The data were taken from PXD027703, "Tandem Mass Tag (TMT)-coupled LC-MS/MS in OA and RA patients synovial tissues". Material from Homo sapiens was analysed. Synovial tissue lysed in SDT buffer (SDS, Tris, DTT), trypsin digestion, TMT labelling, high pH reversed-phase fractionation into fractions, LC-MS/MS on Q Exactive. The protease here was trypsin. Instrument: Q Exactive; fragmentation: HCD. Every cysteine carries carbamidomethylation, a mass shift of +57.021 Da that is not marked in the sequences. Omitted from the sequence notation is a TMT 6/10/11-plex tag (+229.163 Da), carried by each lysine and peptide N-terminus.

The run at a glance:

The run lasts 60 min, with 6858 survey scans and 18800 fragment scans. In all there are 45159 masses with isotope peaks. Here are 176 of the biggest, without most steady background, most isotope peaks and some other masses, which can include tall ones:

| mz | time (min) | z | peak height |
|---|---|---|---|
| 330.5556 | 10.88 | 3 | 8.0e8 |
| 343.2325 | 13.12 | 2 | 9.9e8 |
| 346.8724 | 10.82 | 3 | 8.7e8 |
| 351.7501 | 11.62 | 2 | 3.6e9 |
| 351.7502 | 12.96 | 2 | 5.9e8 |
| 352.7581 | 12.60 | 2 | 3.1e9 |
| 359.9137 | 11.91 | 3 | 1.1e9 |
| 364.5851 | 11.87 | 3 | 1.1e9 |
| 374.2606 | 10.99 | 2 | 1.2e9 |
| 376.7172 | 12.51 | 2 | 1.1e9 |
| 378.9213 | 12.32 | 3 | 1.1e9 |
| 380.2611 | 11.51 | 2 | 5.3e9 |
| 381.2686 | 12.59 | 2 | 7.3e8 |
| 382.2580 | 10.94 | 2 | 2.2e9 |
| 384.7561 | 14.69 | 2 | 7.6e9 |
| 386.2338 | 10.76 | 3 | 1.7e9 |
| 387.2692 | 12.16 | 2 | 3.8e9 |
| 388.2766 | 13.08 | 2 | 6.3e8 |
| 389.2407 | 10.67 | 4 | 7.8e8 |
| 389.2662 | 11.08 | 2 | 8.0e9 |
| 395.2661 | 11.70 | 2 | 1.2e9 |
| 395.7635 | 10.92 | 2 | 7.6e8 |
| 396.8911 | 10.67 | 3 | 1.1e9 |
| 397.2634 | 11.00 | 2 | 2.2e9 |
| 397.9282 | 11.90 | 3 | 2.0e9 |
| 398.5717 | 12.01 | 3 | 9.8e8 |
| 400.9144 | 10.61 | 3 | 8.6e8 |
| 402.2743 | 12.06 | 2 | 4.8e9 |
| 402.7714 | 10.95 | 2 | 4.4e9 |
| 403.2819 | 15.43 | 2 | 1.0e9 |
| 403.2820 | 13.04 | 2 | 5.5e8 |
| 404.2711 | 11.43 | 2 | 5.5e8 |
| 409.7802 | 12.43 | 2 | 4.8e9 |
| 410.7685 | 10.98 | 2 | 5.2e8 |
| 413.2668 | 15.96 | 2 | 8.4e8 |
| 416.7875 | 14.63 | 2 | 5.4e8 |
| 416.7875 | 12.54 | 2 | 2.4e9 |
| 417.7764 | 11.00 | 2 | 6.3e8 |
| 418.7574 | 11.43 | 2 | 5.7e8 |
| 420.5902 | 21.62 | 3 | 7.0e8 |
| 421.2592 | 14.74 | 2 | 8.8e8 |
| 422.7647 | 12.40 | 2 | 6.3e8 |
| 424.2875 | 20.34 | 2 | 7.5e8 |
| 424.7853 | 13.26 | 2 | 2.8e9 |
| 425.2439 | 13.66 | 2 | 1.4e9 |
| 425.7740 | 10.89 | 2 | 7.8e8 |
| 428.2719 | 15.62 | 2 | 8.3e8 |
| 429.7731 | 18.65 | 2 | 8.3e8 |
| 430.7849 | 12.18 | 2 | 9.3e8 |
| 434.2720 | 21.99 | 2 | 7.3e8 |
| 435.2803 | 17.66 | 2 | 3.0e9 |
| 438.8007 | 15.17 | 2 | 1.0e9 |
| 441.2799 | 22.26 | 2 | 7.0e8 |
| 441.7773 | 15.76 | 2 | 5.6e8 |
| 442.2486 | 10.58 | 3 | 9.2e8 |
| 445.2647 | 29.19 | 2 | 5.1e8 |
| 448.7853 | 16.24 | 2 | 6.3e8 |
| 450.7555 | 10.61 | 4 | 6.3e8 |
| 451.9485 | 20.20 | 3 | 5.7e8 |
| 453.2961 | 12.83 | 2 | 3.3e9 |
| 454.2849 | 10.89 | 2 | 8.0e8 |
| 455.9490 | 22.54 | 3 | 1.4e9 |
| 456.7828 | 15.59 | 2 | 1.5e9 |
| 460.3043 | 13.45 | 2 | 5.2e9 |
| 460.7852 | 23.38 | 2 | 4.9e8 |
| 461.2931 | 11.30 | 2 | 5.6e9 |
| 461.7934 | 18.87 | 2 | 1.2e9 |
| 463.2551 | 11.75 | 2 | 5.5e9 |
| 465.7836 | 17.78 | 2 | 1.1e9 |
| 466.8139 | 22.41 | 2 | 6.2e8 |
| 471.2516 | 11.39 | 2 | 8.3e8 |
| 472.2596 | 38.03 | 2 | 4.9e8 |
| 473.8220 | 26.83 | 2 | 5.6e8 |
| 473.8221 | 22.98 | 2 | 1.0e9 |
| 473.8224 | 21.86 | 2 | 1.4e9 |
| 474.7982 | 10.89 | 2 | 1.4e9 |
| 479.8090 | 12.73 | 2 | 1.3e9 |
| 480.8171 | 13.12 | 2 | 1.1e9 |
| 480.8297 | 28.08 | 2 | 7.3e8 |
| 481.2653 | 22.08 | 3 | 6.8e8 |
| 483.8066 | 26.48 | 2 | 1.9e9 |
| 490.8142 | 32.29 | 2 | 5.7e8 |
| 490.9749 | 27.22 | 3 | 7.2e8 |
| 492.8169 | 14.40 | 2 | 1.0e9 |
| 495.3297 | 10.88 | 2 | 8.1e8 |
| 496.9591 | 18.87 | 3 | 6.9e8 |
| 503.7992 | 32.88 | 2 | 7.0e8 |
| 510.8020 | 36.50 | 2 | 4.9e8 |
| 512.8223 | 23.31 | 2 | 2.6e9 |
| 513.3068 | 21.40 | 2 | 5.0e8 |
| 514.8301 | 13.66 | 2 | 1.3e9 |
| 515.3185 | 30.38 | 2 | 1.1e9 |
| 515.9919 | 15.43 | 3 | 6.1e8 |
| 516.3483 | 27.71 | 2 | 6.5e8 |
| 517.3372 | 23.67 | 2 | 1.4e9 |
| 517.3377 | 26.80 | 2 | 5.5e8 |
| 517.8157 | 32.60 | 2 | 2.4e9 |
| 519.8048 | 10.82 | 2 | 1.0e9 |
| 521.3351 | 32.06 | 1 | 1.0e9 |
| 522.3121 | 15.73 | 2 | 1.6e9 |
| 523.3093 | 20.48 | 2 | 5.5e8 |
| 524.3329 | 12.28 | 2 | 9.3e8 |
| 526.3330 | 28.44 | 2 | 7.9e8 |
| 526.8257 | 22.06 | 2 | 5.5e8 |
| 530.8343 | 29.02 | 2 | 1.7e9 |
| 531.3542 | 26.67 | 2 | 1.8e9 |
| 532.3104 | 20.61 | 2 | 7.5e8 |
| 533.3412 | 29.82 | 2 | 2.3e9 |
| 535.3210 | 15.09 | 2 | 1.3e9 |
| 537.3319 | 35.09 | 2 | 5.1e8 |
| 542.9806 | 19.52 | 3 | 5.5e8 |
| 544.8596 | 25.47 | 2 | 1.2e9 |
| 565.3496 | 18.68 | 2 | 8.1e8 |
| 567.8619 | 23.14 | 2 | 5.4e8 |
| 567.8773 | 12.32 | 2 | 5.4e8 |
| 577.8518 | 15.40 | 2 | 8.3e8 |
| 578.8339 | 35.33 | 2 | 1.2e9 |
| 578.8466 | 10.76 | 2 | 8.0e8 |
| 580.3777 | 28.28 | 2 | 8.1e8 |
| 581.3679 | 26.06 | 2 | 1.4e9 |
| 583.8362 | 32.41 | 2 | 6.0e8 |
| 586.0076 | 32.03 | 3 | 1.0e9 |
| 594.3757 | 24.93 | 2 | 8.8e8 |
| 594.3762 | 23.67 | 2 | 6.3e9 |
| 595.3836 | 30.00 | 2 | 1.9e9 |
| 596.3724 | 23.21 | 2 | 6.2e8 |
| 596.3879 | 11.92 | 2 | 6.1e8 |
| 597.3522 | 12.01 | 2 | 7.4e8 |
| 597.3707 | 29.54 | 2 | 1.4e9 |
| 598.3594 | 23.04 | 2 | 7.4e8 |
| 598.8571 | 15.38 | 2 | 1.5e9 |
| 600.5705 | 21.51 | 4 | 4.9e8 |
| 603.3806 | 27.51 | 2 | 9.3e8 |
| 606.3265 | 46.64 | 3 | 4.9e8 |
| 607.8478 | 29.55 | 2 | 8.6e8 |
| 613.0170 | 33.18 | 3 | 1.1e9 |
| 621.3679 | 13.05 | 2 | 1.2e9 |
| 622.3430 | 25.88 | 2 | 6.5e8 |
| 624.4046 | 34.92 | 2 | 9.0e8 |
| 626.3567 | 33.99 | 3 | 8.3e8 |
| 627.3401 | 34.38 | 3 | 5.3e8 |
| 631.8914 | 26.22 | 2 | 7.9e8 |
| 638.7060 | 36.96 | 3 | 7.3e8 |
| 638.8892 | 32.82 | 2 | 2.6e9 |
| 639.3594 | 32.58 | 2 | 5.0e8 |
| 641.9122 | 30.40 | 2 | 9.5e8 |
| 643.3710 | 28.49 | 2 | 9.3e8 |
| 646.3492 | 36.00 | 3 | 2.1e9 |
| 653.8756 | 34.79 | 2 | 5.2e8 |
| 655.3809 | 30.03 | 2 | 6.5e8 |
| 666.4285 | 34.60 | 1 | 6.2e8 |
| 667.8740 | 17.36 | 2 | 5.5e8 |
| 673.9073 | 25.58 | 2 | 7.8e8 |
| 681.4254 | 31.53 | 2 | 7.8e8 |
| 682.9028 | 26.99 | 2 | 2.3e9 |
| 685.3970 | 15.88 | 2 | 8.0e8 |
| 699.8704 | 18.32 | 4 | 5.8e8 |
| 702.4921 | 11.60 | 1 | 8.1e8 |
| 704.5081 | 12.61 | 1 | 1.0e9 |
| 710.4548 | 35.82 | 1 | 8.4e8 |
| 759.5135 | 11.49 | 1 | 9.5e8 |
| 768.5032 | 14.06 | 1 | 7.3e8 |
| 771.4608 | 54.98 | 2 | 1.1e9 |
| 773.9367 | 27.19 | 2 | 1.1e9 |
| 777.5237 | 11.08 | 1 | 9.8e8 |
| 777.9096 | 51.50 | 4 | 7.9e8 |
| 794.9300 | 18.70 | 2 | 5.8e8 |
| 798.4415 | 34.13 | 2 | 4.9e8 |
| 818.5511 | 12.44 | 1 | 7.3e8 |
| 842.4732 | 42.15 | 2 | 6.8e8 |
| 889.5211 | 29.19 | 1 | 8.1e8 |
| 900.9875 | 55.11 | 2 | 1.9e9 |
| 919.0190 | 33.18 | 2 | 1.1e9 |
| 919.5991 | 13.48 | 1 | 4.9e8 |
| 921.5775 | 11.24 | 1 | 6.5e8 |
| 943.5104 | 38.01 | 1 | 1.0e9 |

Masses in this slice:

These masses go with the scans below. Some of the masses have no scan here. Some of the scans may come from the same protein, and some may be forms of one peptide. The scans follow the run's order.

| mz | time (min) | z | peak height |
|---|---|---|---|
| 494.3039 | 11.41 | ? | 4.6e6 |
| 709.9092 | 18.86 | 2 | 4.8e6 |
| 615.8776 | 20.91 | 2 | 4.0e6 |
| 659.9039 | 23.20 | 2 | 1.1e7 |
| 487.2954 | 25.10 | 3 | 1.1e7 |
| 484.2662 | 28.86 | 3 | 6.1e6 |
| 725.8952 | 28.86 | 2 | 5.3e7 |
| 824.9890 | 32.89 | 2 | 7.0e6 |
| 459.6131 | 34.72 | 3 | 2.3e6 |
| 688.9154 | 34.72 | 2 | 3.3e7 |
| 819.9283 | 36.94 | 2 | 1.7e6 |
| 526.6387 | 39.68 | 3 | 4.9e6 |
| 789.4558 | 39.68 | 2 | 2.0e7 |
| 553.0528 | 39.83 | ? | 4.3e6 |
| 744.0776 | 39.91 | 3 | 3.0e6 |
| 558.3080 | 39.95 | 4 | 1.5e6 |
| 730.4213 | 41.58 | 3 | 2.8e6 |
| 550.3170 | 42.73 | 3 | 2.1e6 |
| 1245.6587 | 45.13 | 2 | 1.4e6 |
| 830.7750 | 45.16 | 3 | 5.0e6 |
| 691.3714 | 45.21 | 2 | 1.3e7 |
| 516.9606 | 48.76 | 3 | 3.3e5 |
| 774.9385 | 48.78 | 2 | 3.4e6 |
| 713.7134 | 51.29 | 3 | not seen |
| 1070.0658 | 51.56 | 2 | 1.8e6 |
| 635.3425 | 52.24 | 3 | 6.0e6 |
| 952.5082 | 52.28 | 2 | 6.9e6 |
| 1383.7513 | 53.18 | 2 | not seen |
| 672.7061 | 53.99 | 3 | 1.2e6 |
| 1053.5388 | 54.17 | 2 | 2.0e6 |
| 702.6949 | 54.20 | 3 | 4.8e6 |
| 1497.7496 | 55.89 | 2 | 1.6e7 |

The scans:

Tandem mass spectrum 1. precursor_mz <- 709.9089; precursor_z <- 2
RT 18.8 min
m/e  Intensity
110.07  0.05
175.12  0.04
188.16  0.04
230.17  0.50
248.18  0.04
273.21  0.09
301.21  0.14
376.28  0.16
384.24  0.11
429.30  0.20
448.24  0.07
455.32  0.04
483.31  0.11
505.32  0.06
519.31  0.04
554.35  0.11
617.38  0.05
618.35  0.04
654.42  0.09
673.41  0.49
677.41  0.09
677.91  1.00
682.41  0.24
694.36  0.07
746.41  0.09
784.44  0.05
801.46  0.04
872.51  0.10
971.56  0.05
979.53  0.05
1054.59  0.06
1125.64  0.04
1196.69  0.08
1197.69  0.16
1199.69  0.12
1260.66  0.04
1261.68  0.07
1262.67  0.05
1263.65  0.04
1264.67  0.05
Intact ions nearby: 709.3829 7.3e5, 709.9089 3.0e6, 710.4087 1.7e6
Candidate sequences:
- AM(ox)VAQPAEK	99%
From: Protein Niban 1 (NIBAN1, Q9BZQ8)
Annotated peaks: {"230.17": "intact tag", "273.21": "a1", "301.21": "b1", "376.28": "y1", "384.24": "b2-CH4SO", "448.24": "b2", "483.31": "b3-CH4SO", "505.32": "y2", "519.31": "a3", "554.35": "b4-CH4SO", "618.35": "b4", "673.41": "y4", "677.91": "p-CH4SO²⁺", "682.41": "b5-CH4SO", "746.41": "b5", "784.44": "y5-NH3", "801.46": "y5", "872.51": "y6", "971.56": "y7"}

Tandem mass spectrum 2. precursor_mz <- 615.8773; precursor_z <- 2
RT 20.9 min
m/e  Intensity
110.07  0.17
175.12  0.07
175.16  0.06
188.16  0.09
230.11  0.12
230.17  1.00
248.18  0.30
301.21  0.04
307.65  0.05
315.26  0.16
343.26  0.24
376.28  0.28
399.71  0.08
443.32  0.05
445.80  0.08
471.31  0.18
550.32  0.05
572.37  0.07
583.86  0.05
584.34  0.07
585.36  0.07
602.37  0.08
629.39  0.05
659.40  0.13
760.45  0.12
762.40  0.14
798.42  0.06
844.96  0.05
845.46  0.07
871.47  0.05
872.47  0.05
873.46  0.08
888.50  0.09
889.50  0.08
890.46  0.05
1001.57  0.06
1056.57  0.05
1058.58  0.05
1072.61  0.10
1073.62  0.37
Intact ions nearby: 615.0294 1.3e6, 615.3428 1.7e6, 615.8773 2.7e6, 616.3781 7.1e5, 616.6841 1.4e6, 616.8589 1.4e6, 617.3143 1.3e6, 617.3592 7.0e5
Candidate sequences:
- LQTGPEK	99%
From: Synemin (SYNM, O15061)
Annotated peaks: {"230.17": "intact tag", "315.26": "a1", "343.26": "b1", "376.28": "y1", "443.32": "a2", "471.31": "b2", "572.37": "b3", "602.37": "y3", "629.39": "b4", "659.40": "y4", "760.45": "y5", "871.47": "y6-NH3", "872.47": "y6-NH3 M+1", "888.50": "y6"}

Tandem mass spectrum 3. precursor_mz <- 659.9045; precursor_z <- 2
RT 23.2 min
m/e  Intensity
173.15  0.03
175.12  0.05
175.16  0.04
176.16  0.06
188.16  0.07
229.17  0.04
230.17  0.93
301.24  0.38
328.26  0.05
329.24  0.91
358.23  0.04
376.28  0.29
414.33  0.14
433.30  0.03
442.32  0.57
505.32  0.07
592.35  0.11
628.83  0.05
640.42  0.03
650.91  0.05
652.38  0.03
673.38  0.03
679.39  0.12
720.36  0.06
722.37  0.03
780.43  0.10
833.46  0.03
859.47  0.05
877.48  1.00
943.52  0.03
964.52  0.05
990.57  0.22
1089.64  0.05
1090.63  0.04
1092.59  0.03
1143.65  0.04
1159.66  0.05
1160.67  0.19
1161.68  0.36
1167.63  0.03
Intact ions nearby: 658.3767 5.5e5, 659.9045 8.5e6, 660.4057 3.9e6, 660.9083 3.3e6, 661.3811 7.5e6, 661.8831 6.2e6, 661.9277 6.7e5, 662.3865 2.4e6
Candidate sequences:
- VIPTSSEK	99%
From: Matrix-remodeling-associated protein 5 (MXRA5, Q9NR99)
Annotated peaks: {"230.17": "intact tag", "301.24": "a1", "329.24": "b1", "376.28": "y1", "414.33": "a2", "442.32": "b2", "505.32": "y2", "592.35": "y3", "640.42": "b4", "679.39": "y4", "780.43": "y5", "859.47": "y6-H2O", "877.48": "y6", "943.52": "b7", "990.57": "y7"}

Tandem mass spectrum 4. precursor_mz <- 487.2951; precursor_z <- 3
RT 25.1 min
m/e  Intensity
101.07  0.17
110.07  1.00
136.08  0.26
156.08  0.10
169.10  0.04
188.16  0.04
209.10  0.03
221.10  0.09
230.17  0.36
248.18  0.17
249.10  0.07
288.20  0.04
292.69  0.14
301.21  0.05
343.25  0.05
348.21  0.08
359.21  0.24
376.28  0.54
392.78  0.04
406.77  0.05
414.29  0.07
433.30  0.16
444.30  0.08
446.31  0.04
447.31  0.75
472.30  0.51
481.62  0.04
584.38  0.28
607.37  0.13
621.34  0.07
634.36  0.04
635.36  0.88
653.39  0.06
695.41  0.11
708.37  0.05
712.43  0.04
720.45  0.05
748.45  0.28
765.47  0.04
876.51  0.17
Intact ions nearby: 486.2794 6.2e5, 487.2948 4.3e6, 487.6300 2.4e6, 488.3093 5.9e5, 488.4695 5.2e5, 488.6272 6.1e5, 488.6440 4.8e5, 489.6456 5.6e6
Candidate sequences:
- ELYIQHAK	99%
From: Transcription factor A, mitochondrial (TFAM, Q00059)
Annotated peaks: {"101.07": "imm. Q", "110.07": "imm. H", "136.08": "imm. Y", "209.10": "internal HA", "230.17": "intact tag", "292.69": "y3²⁺", "348.21": "y4-NH3²⁺", "359.21": "b1", "376.28": "y1", "444.30": "a2", "447.31": "y2", "472.30": "b2", "481.62": "p-NH3³⁺", "584.38": "y3", "607.37": "a3", "635.36": "b3", "695.41": "y4-NH3", "712.43": "y4", "720.45": "a4", "748.45": "b4", "876.51": "b5"}

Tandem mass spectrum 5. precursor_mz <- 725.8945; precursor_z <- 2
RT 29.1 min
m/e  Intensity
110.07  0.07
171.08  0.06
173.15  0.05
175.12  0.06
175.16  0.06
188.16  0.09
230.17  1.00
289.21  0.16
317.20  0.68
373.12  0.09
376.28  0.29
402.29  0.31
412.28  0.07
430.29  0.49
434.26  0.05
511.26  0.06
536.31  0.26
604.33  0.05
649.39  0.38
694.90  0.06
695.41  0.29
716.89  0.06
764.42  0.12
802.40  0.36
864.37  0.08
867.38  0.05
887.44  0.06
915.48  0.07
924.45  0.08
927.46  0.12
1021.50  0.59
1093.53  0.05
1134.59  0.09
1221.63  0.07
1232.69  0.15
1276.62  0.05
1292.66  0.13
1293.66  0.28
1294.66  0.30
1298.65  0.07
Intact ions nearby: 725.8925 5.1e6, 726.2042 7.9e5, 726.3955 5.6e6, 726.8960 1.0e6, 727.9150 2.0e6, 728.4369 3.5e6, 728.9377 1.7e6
Candidate sequences:
- SLPCDICK	99%
From: Prosaposin (PSAP, P07602)
Annotated peaks: {"230.17": "intact tag", "289.21": "a1", "317.20": "b1", "373.12": "internal PCD", "376.28": "y1", "402.29": "a2", "412.28": "b2-H2O", "430.29": "b2", "511.26": "y6²⁺", "536.31": "y2", "649.39": "y3", "716.89": "p-H2O²⁺", "764.42": "y4", "802.40": "b5", "915.48": "b6", "924.45": "y5", "1021.50": "y6", "1134.59": "y7"}

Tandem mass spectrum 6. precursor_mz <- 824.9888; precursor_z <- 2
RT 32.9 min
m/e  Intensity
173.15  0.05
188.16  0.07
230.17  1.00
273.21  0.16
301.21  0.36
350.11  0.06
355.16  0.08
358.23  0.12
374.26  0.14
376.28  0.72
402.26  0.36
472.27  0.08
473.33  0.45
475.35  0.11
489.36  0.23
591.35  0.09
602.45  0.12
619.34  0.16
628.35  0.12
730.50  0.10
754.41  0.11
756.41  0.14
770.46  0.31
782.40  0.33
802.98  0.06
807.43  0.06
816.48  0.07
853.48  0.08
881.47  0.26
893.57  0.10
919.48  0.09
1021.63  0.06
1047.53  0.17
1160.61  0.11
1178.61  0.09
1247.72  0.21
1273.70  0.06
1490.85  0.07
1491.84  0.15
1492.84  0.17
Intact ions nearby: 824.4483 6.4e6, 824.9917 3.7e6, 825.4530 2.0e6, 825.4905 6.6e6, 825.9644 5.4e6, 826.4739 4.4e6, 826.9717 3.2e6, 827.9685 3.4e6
Candidate sequences:
- ATPEQYQILK	99%
From: Farnesyl pyrophosphate synthase (FDPS, P14324)
Annotated peaks: {"230.17": "intact tag", "273.21": "a1", "301.21": "b1", "355.16": "internal PEQ", "374.26": "a2", "376.28": "y1", "402.26": "b2", "489.36": "y2", "602.45": "y3", "628.35": "b4", "730.50": "y4", "756.41": "b5", "816.48": "p-NH3²⁺", "893.57": "y5", "919.48": "b6", "1021.63": "y6", "1047.53": "b7", "1160.61": "b8", "1247.72": "y8", "1273.70": "b9"}
Looks chimeric with: AGNFYVPAEPK, charge 2, m/z 825.97; its peaks: b2 358.23, b3 472.27, y2 473.33, b4 619.34, y5 770.46, b5 782.40, b6 881.47, b9 1178.61

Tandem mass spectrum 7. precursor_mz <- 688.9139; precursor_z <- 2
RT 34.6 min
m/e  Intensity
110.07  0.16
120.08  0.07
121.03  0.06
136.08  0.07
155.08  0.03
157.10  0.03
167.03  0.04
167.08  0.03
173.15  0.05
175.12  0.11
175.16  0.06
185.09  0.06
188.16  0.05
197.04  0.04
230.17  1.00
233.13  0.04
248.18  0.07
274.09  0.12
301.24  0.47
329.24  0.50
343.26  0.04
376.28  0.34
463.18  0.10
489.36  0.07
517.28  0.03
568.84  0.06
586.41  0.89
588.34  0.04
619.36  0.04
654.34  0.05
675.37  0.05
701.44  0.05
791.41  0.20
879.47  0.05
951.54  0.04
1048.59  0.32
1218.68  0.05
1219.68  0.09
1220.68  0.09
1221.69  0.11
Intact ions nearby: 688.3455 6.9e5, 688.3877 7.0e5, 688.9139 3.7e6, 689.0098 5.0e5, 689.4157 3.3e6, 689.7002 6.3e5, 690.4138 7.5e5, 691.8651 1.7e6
Candidate sequences:
- VPSYDPLK	99%
From: 5'-nucleotidase (NT5E, P21589)
Annotated peaks: {"136.08": "imm. Y", "157.10": "internal PS-CO", "167.08": "internal PS-H2O", "185.09": "internal PS", "230.17": "intact tag", "301.24": "a1", "329.24": "b1", "376.28": "y1", "463.18": "internal PSYD", "489.36": "y2", "586.41": "y3", "701.44": "y4", "791.41": "b5", "951.54": "y6", "1048.59": "y7"}

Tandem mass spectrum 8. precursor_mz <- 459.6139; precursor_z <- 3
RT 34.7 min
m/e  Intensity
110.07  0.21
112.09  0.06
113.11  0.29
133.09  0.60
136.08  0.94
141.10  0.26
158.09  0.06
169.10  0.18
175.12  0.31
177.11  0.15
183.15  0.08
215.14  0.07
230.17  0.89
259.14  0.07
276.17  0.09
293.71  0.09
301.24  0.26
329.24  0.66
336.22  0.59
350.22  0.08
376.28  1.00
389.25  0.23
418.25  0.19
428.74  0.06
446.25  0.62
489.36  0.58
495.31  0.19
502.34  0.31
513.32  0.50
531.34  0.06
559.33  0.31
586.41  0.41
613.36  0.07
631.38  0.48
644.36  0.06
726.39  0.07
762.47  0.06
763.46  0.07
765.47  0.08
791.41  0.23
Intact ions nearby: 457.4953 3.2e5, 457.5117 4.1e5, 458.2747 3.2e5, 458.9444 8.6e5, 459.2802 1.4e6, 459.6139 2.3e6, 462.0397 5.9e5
The same neutral mass as scan 7, at another charge and at about the same time. The peaks in common include that scan's b1, y1, y2 and y3.
Candidate sequences:
- VPSYDPLK	95%
From: 5'-nucleotidase (NT5E, P21589)
Annotated peaks: {"136.08": "imm. Y", "230.17": "intact tag", "293.71": "y3²⁺", "301.24": "a1", "329.24": "b1", "376.28": "y1", "489.36": "y2", "495.31": "b3-H2O", "513.32": "b3", "586.41": "y3"}

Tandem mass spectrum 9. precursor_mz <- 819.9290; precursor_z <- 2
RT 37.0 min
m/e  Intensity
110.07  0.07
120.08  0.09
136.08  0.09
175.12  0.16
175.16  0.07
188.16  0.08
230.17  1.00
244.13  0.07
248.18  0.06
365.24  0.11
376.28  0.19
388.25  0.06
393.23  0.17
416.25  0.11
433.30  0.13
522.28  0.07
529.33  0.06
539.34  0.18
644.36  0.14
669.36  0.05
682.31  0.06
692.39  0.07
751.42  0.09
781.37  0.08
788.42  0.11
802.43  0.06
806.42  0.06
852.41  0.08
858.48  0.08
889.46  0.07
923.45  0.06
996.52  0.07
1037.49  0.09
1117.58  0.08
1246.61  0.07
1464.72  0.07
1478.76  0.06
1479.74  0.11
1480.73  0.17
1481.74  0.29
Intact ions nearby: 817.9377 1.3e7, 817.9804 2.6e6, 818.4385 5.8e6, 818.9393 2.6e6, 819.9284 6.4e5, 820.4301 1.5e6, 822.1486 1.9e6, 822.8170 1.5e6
Candidate sequences:
- YECVAANLVGSAR	99%
From: Matrix-remodeling-associated protein 5 (MXRA5, Q9NR99)
Annotated peaks: {"136.08": "imm. Y", "175.12": "y1", "230.17": "intact tag", "244.13": "internal VGS", "365.24": "a1", "393.23": "b1", "522.28": "b2", "682.31": "b3", "781.37": "b4", "852.41": "b5", "858.48": "y9", "923.45": "b6", "1037.49": "b7", "1117.58": "y11", "1246.61": "y12", "1464.72": "b12"}

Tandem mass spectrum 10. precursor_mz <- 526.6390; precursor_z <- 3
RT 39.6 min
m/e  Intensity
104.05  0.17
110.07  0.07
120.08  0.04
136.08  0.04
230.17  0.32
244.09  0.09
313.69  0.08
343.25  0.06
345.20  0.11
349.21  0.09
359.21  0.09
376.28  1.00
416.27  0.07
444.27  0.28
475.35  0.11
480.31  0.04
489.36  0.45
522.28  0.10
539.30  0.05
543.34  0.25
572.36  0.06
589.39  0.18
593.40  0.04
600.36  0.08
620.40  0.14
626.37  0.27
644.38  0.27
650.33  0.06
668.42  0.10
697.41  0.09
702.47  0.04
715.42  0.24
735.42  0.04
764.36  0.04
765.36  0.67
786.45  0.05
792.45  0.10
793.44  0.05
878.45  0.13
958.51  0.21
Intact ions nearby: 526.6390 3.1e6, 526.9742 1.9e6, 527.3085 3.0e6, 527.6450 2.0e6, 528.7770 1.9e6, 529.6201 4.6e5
Candidate sequences:
- DVVTAAGDMLK	99%
From: Prosaposin (PSAP, P07602)
Annotated peaks: {"104.05": "imm. M", "230.17": "intact tag", "244.09": "internal AGD", "345.20": "b1", "359.21": "y4-H2O²⁺", "376.28": "y1", "416.27": "a2", "444.27": "b2", "489.36": "y2", "543.34": "b3", "620.40": "y3", "626.37": "b4-H2O", "644.38": "b4", "697.41": "b5-H2O", "715.42": "b5", "735.42": "y4", "792.45": "y5", "958.51": "b8"}
Looks chimeric with: EYQDLLNVK, charge 3, m/z 527.31; its peaks: y2 475.35, b2 522.28, y3 589.39, b3 650.33, b4 765.36, b5 878.45

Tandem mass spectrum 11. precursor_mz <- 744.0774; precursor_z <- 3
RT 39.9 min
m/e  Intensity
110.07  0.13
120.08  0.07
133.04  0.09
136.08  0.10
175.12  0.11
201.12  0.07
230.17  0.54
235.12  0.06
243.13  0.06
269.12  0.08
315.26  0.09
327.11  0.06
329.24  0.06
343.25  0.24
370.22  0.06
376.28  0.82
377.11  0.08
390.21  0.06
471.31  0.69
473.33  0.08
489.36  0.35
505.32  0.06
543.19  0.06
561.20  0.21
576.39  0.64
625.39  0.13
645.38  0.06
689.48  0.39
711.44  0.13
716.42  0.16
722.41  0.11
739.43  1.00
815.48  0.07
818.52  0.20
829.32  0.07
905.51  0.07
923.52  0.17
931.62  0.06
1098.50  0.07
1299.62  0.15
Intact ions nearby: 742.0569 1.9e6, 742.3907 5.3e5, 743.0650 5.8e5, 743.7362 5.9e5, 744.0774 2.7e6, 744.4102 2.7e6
Candidate sequences:
- IQPGNPSCTDLELSLK	99%
From: AP-1 complex subunit beta-1 (AP1B1, Q10567)
Annotated peaks: {"133.04": "imm. C(cam)", "201.12": "internal LS", "230.17": "intact tag", "243.13": "internal LE", "269.12": "internal PGN", "315.26": "a1", "343.25": "b1", "376.28": "y1", "377.11": "internal CTD", "471.31": "b2", "489.36": "y2", "561.20": "internal PSCTD", "576.39": "y3", "625.39": "b4", "689.48": "y4", "711.44": "a5", "722.41": "b5-NH3", "739.43": "b5", "818.52": "y5", "905.51": "b7-H2O", "923.52": "b7", "1299.62": "b10"}

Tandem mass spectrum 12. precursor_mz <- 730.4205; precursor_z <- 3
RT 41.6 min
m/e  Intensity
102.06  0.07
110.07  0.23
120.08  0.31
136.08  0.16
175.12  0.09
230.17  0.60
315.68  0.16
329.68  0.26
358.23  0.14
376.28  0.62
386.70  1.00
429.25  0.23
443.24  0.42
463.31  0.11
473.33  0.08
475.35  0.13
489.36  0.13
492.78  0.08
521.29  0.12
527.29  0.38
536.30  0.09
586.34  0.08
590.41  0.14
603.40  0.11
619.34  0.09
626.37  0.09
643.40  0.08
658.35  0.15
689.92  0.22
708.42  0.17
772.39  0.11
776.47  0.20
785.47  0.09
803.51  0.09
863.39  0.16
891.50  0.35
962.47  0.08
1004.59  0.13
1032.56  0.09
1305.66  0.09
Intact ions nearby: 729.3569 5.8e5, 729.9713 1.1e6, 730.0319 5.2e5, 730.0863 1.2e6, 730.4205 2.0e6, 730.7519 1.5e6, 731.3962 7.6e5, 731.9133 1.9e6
Candidate sequences:
- QYHNLVSIIN(deam)GETLK via the M+1 peak	90%
From: Matrix-remodeling-associated protein 5 (MXRA5, Q9NR99)
Annotated peaks: {"102.06": "imm. E", "110.07": "imm. H", "136.08": "imm. Y", "230.17": "intact tag", "329.68": "b3²⁺", "358.23": "b1", "376.28": "y1", "386.70": "b4²⁺", "443.24": "b5²⁺", "489.36": "y2", "492.78": "b6²⁺", "521.29": "b2", "527.29": "b7-H2O²⁺", "536.30": "b7²⁺", "590.41": "y3", "658.35": "b3", "772.39": "b4", "776.47": "y5", "891.50": "y6", "1004.59": "y7"}

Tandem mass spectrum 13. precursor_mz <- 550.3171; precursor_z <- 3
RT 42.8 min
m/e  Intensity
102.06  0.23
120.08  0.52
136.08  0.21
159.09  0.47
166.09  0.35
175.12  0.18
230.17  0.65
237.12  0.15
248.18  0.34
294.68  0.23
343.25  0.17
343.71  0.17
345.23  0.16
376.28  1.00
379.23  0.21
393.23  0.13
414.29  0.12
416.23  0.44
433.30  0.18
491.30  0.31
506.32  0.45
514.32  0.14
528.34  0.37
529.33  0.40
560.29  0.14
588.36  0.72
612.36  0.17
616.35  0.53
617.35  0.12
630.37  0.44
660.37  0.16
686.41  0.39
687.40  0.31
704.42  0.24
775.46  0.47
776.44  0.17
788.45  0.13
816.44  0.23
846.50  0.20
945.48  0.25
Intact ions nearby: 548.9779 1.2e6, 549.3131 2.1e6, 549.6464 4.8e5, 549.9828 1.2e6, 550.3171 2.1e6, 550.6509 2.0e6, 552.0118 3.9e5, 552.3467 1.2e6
Candidate sequences:
- ADITWELPDK via the M+3 peak	99%
From: Matrix-remodeling-associated protein 5 (MXRA5, Q9NR99)
Annotated peaks: {"102.06": "imm. E", "159.09": "imm. W", "230.17": "intact tag", "294.68": "y3²⁺", "376.28": "y1", "416.23": "b2", "491.30": "y2", "588.36": "y3", "612.36": "b4-H2O", "630.37": "b4", "788.45": "a5", "816.44": "b5"}

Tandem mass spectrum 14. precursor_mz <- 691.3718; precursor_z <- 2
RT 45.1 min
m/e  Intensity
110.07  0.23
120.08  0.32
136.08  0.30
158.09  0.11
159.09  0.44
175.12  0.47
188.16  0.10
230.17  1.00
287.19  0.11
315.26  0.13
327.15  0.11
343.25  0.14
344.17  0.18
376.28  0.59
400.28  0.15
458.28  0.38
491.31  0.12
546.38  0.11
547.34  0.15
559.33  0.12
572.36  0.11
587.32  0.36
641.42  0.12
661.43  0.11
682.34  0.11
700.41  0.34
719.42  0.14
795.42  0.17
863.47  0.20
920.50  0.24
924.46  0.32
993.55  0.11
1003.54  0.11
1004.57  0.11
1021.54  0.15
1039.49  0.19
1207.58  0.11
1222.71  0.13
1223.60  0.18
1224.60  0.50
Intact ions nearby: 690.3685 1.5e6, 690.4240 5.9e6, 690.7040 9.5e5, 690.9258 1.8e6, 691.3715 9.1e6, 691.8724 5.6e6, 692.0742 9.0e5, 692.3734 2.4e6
Candidate sequences:
- LDELYGTWR	99%
From: Large ribosomal subunit protein uL4 (RPL4, P36578)
Annotated peaks: {"136.08": "imm. Y", "158.09": "y1-NH3", "159.09": "imm. W", "175.12": "y1", "230.17": "intact tag", "315.26": "a1", "343.25": "b1", "344.17": "y2-NH3", "458.28": "b2", "559.33": "a3", "587.32": "b3", "682.34": "y5", "700.41": "b4", "795.42": "y6", "863.47": "b5", "920.50": "b6", "924.46": "y7", "993.55": "a7", "1003.54": "b7-H2O", "1021.54": "b7", "1039.49": "y8"}

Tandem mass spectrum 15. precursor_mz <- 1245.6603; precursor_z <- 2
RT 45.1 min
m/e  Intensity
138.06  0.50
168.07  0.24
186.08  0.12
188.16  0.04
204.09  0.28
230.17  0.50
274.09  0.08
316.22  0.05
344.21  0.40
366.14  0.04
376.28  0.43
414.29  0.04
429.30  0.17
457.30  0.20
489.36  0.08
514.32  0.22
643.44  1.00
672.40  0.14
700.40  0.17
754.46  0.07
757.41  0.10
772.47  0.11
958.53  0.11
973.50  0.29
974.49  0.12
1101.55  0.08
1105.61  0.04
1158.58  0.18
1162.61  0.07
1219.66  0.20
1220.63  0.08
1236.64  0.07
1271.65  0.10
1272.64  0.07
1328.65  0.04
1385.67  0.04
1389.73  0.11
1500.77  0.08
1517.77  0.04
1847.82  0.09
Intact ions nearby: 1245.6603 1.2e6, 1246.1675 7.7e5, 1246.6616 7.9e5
Candidate sequences:
- NIGWGTDQGIGGFGEEPGIK	99%
From: Immediate early response 3-interacting protein 1 (IER3IP1, Q9Y5U9)
Annotated peaks: {"230.17": "intact tag", "316.22": "a1", "344.21": "b1", "376.28": "y1", "429.30": "a2", "457.30": "b2", "489.36": "y2", "514.32": "b3", "643.44": "y4", "672.40": "a4", "700.40": "b4", "754.46": "y5-H2O", "757.41": "b5", "772.47": "y5", "958.53": "y7", "973.50": "b7", "1101.55": "b8", "1105.61": "y8", "1158.58": "b9", "1162.61": "y9", "1219.66": "y10", "1236.64": "p-H2O²⁺", "1271.65": "b10", "1328.65": "b11", "1389.73": "y12", "1500.77": "y13-NH3"}

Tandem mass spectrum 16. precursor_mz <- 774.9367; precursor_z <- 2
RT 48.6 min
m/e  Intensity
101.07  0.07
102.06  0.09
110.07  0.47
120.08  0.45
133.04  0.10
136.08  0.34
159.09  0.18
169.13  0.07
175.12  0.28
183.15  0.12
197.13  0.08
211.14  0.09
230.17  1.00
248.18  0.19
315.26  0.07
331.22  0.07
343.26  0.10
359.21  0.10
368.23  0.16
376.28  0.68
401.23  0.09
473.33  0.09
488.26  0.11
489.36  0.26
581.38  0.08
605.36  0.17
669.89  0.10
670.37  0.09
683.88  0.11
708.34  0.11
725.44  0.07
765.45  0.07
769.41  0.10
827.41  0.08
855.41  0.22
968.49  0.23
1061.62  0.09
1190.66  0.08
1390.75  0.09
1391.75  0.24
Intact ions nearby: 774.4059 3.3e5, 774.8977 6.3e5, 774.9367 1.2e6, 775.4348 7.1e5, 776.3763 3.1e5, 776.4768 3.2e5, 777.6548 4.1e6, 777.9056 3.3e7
Candidate sequences:
- EEYGFLPVPLR	99%
From: Procollagen galactosyltransferase 1 (COLGALT1, Q8NBJ5)
Annotated peaks: {"102.06": "imm. E", "120.08": "imm. F", "136.08": "imm. Y", "175.12": "y1", "230.17": "intact tag", "331.22": "a1", "359.21": "b1", "368.23": "y3-NH3", "488.26": "b2", "581.38": "y5", "708.34": "b4", "855.41": "b5", "968.49": "b6", "1061.62": "y9", "1190.66": "y10"}

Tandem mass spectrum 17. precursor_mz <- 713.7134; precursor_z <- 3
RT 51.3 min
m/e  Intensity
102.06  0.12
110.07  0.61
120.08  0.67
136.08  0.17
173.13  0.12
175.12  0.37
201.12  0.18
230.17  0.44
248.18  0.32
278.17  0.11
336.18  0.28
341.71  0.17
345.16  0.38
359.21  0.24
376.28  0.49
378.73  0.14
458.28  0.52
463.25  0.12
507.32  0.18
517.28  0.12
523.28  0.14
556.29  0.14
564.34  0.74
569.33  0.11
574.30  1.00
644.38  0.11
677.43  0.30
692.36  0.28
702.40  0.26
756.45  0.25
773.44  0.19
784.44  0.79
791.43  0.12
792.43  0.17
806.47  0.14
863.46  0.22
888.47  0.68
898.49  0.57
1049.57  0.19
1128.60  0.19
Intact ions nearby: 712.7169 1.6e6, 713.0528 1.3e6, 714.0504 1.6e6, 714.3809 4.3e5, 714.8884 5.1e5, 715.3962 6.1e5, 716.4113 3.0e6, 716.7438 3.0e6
Candidate sequences:
- EVPFADLSNMEIGMK	99%
From: Scaffold protein ILK (ILK, Q13418)
Annotated peaks: {"102.06": "imm. E", "120.08": "imm. F", "230.17": "intact tag", "359.21": "b1", "376.28": "y1", "458.28": "b2", "507.32": "y2", "564.34": "y3", "677.43": "y4", "702.40": "b4", "773.44": "b5", "806.47": "y5", "888.47": "b6"}

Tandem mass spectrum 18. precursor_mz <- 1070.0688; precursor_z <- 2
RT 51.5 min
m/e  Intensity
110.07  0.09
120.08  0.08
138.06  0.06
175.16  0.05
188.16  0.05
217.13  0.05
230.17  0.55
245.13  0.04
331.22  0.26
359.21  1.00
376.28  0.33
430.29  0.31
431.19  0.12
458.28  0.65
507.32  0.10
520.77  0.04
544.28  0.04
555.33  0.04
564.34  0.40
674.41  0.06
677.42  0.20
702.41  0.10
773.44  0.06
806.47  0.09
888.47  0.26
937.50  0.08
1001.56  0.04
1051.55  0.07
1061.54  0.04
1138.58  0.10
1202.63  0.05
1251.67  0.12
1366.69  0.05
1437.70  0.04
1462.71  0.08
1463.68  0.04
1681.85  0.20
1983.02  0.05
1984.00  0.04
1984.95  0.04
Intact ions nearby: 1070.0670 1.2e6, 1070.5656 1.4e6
Same neutral mass as scan 17, in a different charge state and at about the same time. Recurring here: scan 17's b4, b5, b6, y1, y2, y3, y4 and y5.
Candidate sequences:
- EVPFADLSNMEIGMK	99%
From: Scaffold protein ILK (ILK, Q13418)
Annotated peaks: {"120.08": "imm. F", "217.13": "internal PF-CO", "230.17": "intact tag", "245.13": "internal PF", "331.22": "a1", "359.21": "b1", "376.28": "y1", "430.29": "a2", "431.19": "internal PFAD", "458.28": "b2", "507.32": "y2", "544.28": "internal PFADL", "555.33": "b3", "564.34": "y3", "674.41": "a4", "677.42": "y4", "702.41": "b4", "773.44": "b5", "806.47": "y5", "888.47": "b6", "937.50": "y6", "1001.56": "b7", "1051.55": "y7", "1061.54": "p-NH3²⁺", "1138.58": "y8", "1202.63": "b9", "1251.67": "y9", "1366.69": "y10", "1462.71": "b11", "1681.85": "y13"}

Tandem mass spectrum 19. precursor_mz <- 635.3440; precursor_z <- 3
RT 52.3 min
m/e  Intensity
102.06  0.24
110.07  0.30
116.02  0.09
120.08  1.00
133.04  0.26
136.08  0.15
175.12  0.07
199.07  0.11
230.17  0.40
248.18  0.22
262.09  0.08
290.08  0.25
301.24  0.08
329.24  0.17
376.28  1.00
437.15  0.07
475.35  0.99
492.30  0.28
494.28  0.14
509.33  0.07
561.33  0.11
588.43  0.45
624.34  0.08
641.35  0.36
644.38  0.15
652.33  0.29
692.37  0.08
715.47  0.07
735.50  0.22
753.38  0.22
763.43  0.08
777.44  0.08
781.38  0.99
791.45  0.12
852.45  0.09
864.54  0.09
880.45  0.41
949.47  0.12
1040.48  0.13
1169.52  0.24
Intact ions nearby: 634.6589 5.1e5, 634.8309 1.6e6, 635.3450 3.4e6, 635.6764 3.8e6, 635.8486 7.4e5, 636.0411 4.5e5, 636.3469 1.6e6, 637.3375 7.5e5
Candidate sequences:
- VYCEVCEFLVK	99%
From: Prosaposin (PSAP, P07602)
Annotated peaks: {"102.06": "imm. E", "120.08": "imm. F", "133.04": "imm. C(cam)", "136.08": "imm. Y", "230.17": "intact tag", "262.09": "internal CE-CO", "290.08": "internal CE", "301.24": "a1", "329.24": "b1", "376.28": "y1", "437.15": "internal CEF", "475.35": "y2", "492.30": "b2", "588.43": "y3", "624.34": "a3", "652.33": "b3", "735.50": "y4", "753.38": "a4", "781.38": "b4", "852.45": "a5", "864.54": "y5", "880.45": "b5", "1040.48": "b6", "1169.52": "b7"}

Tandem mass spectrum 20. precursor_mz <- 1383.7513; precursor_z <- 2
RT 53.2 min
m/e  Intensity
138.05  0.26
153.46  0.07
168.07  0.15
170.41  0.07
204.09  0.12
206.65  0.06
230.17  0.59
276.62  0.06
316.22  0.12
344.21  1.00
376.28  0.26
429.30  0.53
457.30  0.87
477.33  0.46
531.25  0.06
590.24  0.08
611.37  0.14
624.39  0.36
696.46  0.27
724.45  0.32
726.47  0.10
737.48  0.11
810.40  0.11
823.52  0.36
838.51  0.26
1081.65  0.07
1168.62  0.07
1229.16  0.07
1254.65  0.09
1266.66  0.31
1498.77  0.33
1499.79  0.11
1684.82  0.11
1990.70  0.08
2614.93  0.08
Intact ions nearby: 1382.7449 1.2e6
Candidate sequences: no confident match

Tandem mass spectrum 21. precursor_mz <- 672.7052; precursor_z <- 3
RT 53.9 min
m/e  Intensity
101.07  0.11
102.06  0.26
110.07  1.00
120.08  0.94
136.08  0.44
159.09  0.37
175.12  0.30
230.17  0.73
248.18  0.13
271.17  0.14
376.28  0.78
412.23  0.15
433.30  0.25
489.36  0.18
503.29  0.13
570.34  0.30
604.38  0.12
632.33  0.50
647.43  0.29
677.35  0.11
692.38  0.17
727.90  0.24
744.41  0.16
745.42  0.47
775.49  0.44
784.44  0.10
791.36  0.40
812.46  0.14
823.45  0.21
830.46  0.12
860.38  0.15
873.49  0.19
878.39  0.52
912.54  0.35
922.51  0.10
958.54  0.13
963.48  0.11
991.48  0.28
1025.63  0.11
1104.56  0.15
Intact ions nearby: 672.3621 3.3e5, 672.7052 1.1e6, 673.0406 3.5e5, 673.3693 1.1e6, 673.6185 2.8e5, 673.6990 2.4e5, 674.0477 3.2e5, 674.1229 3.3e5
Candidate sequences:
- SETEDSILHQLFIVR	99%
From: DCC-interacting protein 13-alpha (APPL1, Q9UKG1)
Annotated peaks: {"101.07": "imm. Q", "102.06": "imm. E", "110.07": "imm. H", "120.08": "imm. F", "175.12": "y1", "230.17": "intact tag", "604.38": "y10-H2O²⁺", "647.43": "y5", "775.49": "y6", "791.36": "b5", "860.38": "b6-H2O", "878.39": "b6", "912.54": "y7", "991.48": "b7", "1025.63": "y8", "1104.56": "b8"}

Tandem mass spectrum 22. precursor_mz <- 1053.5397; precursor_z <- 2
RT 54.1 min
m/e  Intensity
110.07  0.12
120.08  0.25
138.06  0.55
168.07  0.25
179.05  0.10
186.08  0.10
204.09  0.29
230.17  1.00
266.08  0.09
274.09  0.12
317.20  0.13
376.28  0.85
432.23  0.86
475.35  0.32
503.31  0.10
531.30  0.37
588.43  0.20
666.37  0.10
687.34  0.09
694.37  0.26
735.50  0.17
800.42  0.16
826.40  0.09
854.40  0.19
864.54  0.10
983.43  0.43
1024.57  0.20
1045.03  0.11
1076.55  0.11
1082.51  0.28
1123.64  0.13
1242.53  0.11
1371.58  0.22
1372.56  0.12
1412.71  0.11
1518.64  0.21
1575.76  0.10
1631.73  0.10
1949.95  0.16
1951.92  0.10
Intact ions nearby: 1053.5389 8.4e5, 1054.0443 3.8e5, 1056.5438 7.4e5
Compared with scan 19, this peptide measures about 202.05 Da heavier. Shared peaks include that scan's y1, y2, y3, y4 and y5. Moved by the same mass: scan 19's b1 to 531.30 (b3 here), b2 to 694.37 (b4 here), b3 to 854.40 (b5 here), b4 to 983.43 (b6 here), b5 to 1082.51 (b7 here).
Candidate sequences:
- SDVYCEVCEFLVK	99%
From: Prosaposin (PSAP, P07602)
Annotated peaks: {"120.08": "imm. F", "230.17": "intact tag", "317.20": "b1", "376.28": "y1", "432.23": "b2", "475.35": "y2", "503.31": "a3", "531.30": "b3", "588.43": "y3", "666.37": "a4", "694.37": "b4", "735.50": "y4", "826.40": "a5", "854.40": "b5", "864.54": "y5", "983.43": "b6", "1024.57": "y6", "1045.03": "p-NH3²⁺", "1082.51": "b7", "1123.64": "y7", "1242.53": "b8", "1371.58": "b9", "1412.71": "y9", "1518.64": "b10", "1575.76": "y10", "1631.73": "b11"}

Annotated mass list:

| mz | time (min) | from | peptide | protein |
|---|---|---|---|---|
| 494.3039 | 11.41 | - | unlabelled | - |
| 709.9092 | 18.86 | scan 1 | AM(ox)VAQPAEK | NIBAN1 |
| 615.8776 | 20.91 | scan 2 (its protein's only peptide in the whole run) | LQTGPEK | SYNM (rests on one peptide) |
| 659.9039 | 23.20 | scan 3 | VIPTSSEK | MXRA5 |
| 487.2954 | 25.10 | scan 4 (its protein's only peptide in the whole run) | ELYIQHAK | TFAM (rests on one peptide) |
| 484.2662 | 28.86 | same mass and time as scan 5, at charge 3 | SLPCDICK | PSAP |
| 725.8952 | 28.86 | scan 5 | SLPCDICK | PSAP |
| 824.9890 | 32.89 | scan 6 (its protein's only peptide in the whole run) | ATPEQYQILK | FDPS (rests on one peptide) |
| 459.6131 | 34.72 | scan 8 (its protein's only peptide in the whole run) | VPSYDPLK | NT5E (rests on one peptide) |
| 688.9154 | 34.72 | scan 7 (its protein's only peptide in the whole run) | VPSYDPLK | NT5E (rests on one peptide) |
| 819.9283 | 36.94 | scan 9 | YECVAANLVGSAR | MXRA5 |
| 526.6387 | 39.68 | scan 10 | DVVTAAGDMLK | PSAP |
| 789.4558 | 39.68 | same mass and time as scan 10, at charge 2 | DVVTAAGDMLK | PSAP |
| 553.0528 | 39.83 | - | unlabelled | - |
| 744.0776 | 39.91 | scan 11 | IQPGNPSCTDLELSLK | AP1B1 |
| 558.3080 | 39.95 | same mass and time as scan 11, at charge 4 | IQPGNPSCTDLELSLK | AP1B1 |
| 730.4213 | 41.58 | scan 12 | QYHNLVSIIN(deam)GETLK via the M+1 peak | MXRA5 |
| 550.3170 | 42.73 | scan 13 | ADITWELPDK via the M+3 peak | MXRA5 |
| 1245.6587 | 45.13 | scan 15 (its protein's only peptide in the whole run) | NIGWGTDQGIGGFGEEPGIK | IER3IP1 (rests on one peptide) |
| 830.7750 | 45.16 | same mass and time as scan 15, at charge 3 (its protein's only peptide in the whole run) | NIGWGTDQGIGGFGEEPGIK | IER3IP1 (rests on one peptide) |
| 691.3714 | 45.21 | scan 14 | LDELYGTWR | RPL4 |
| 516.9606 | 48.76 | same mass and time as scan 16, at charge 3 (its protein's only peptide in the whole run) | EEYGFLPVPLR | COLGALT1 (rests on one peptide) |
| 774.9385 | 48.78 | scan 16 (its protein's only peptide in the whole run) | EEYGFLPVPLR | COLGALT1 (rests on one peptide) |
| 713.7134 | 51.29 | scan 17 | EVPFADLSNMEIGMK | ILK |
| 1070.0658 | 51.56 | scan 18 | EVPFADLSNMEIGMK | ILK |
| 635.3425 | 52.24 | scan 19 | VYCEVCEFLVK | PSAP |
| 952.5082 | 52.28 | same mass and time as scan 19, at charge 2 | VYCEVCEFLVK | PSAP |
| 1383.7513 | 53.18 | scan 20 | unlabelled | - |
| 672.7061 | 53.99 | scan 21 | SETEDSILHQLFIVR | APPL1 |
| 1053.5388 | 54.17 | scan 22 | SDVYCEVCEFLVK | PSAP |
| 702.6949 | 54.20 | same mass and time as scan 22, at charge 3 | SDVYCEVCEFLVK | PSAP |
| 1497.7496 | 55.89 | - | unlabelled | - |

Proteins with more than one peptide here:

- Scans 3, 9, 12 and 13: 4 peptides of Matrix-remodeling-associated protein 5 (MXRA5, Q9NR99). These scans cover residues 2120-2132, 2387-2394, 2642-2656 and 2763-2772 of its 2828 residues.
- Scans 5, 10, 19 and 22: 4 peptides of Prosaposin (PSAP, P07602). These scans cover residues 60-78 and 311-323 of its 524 residues.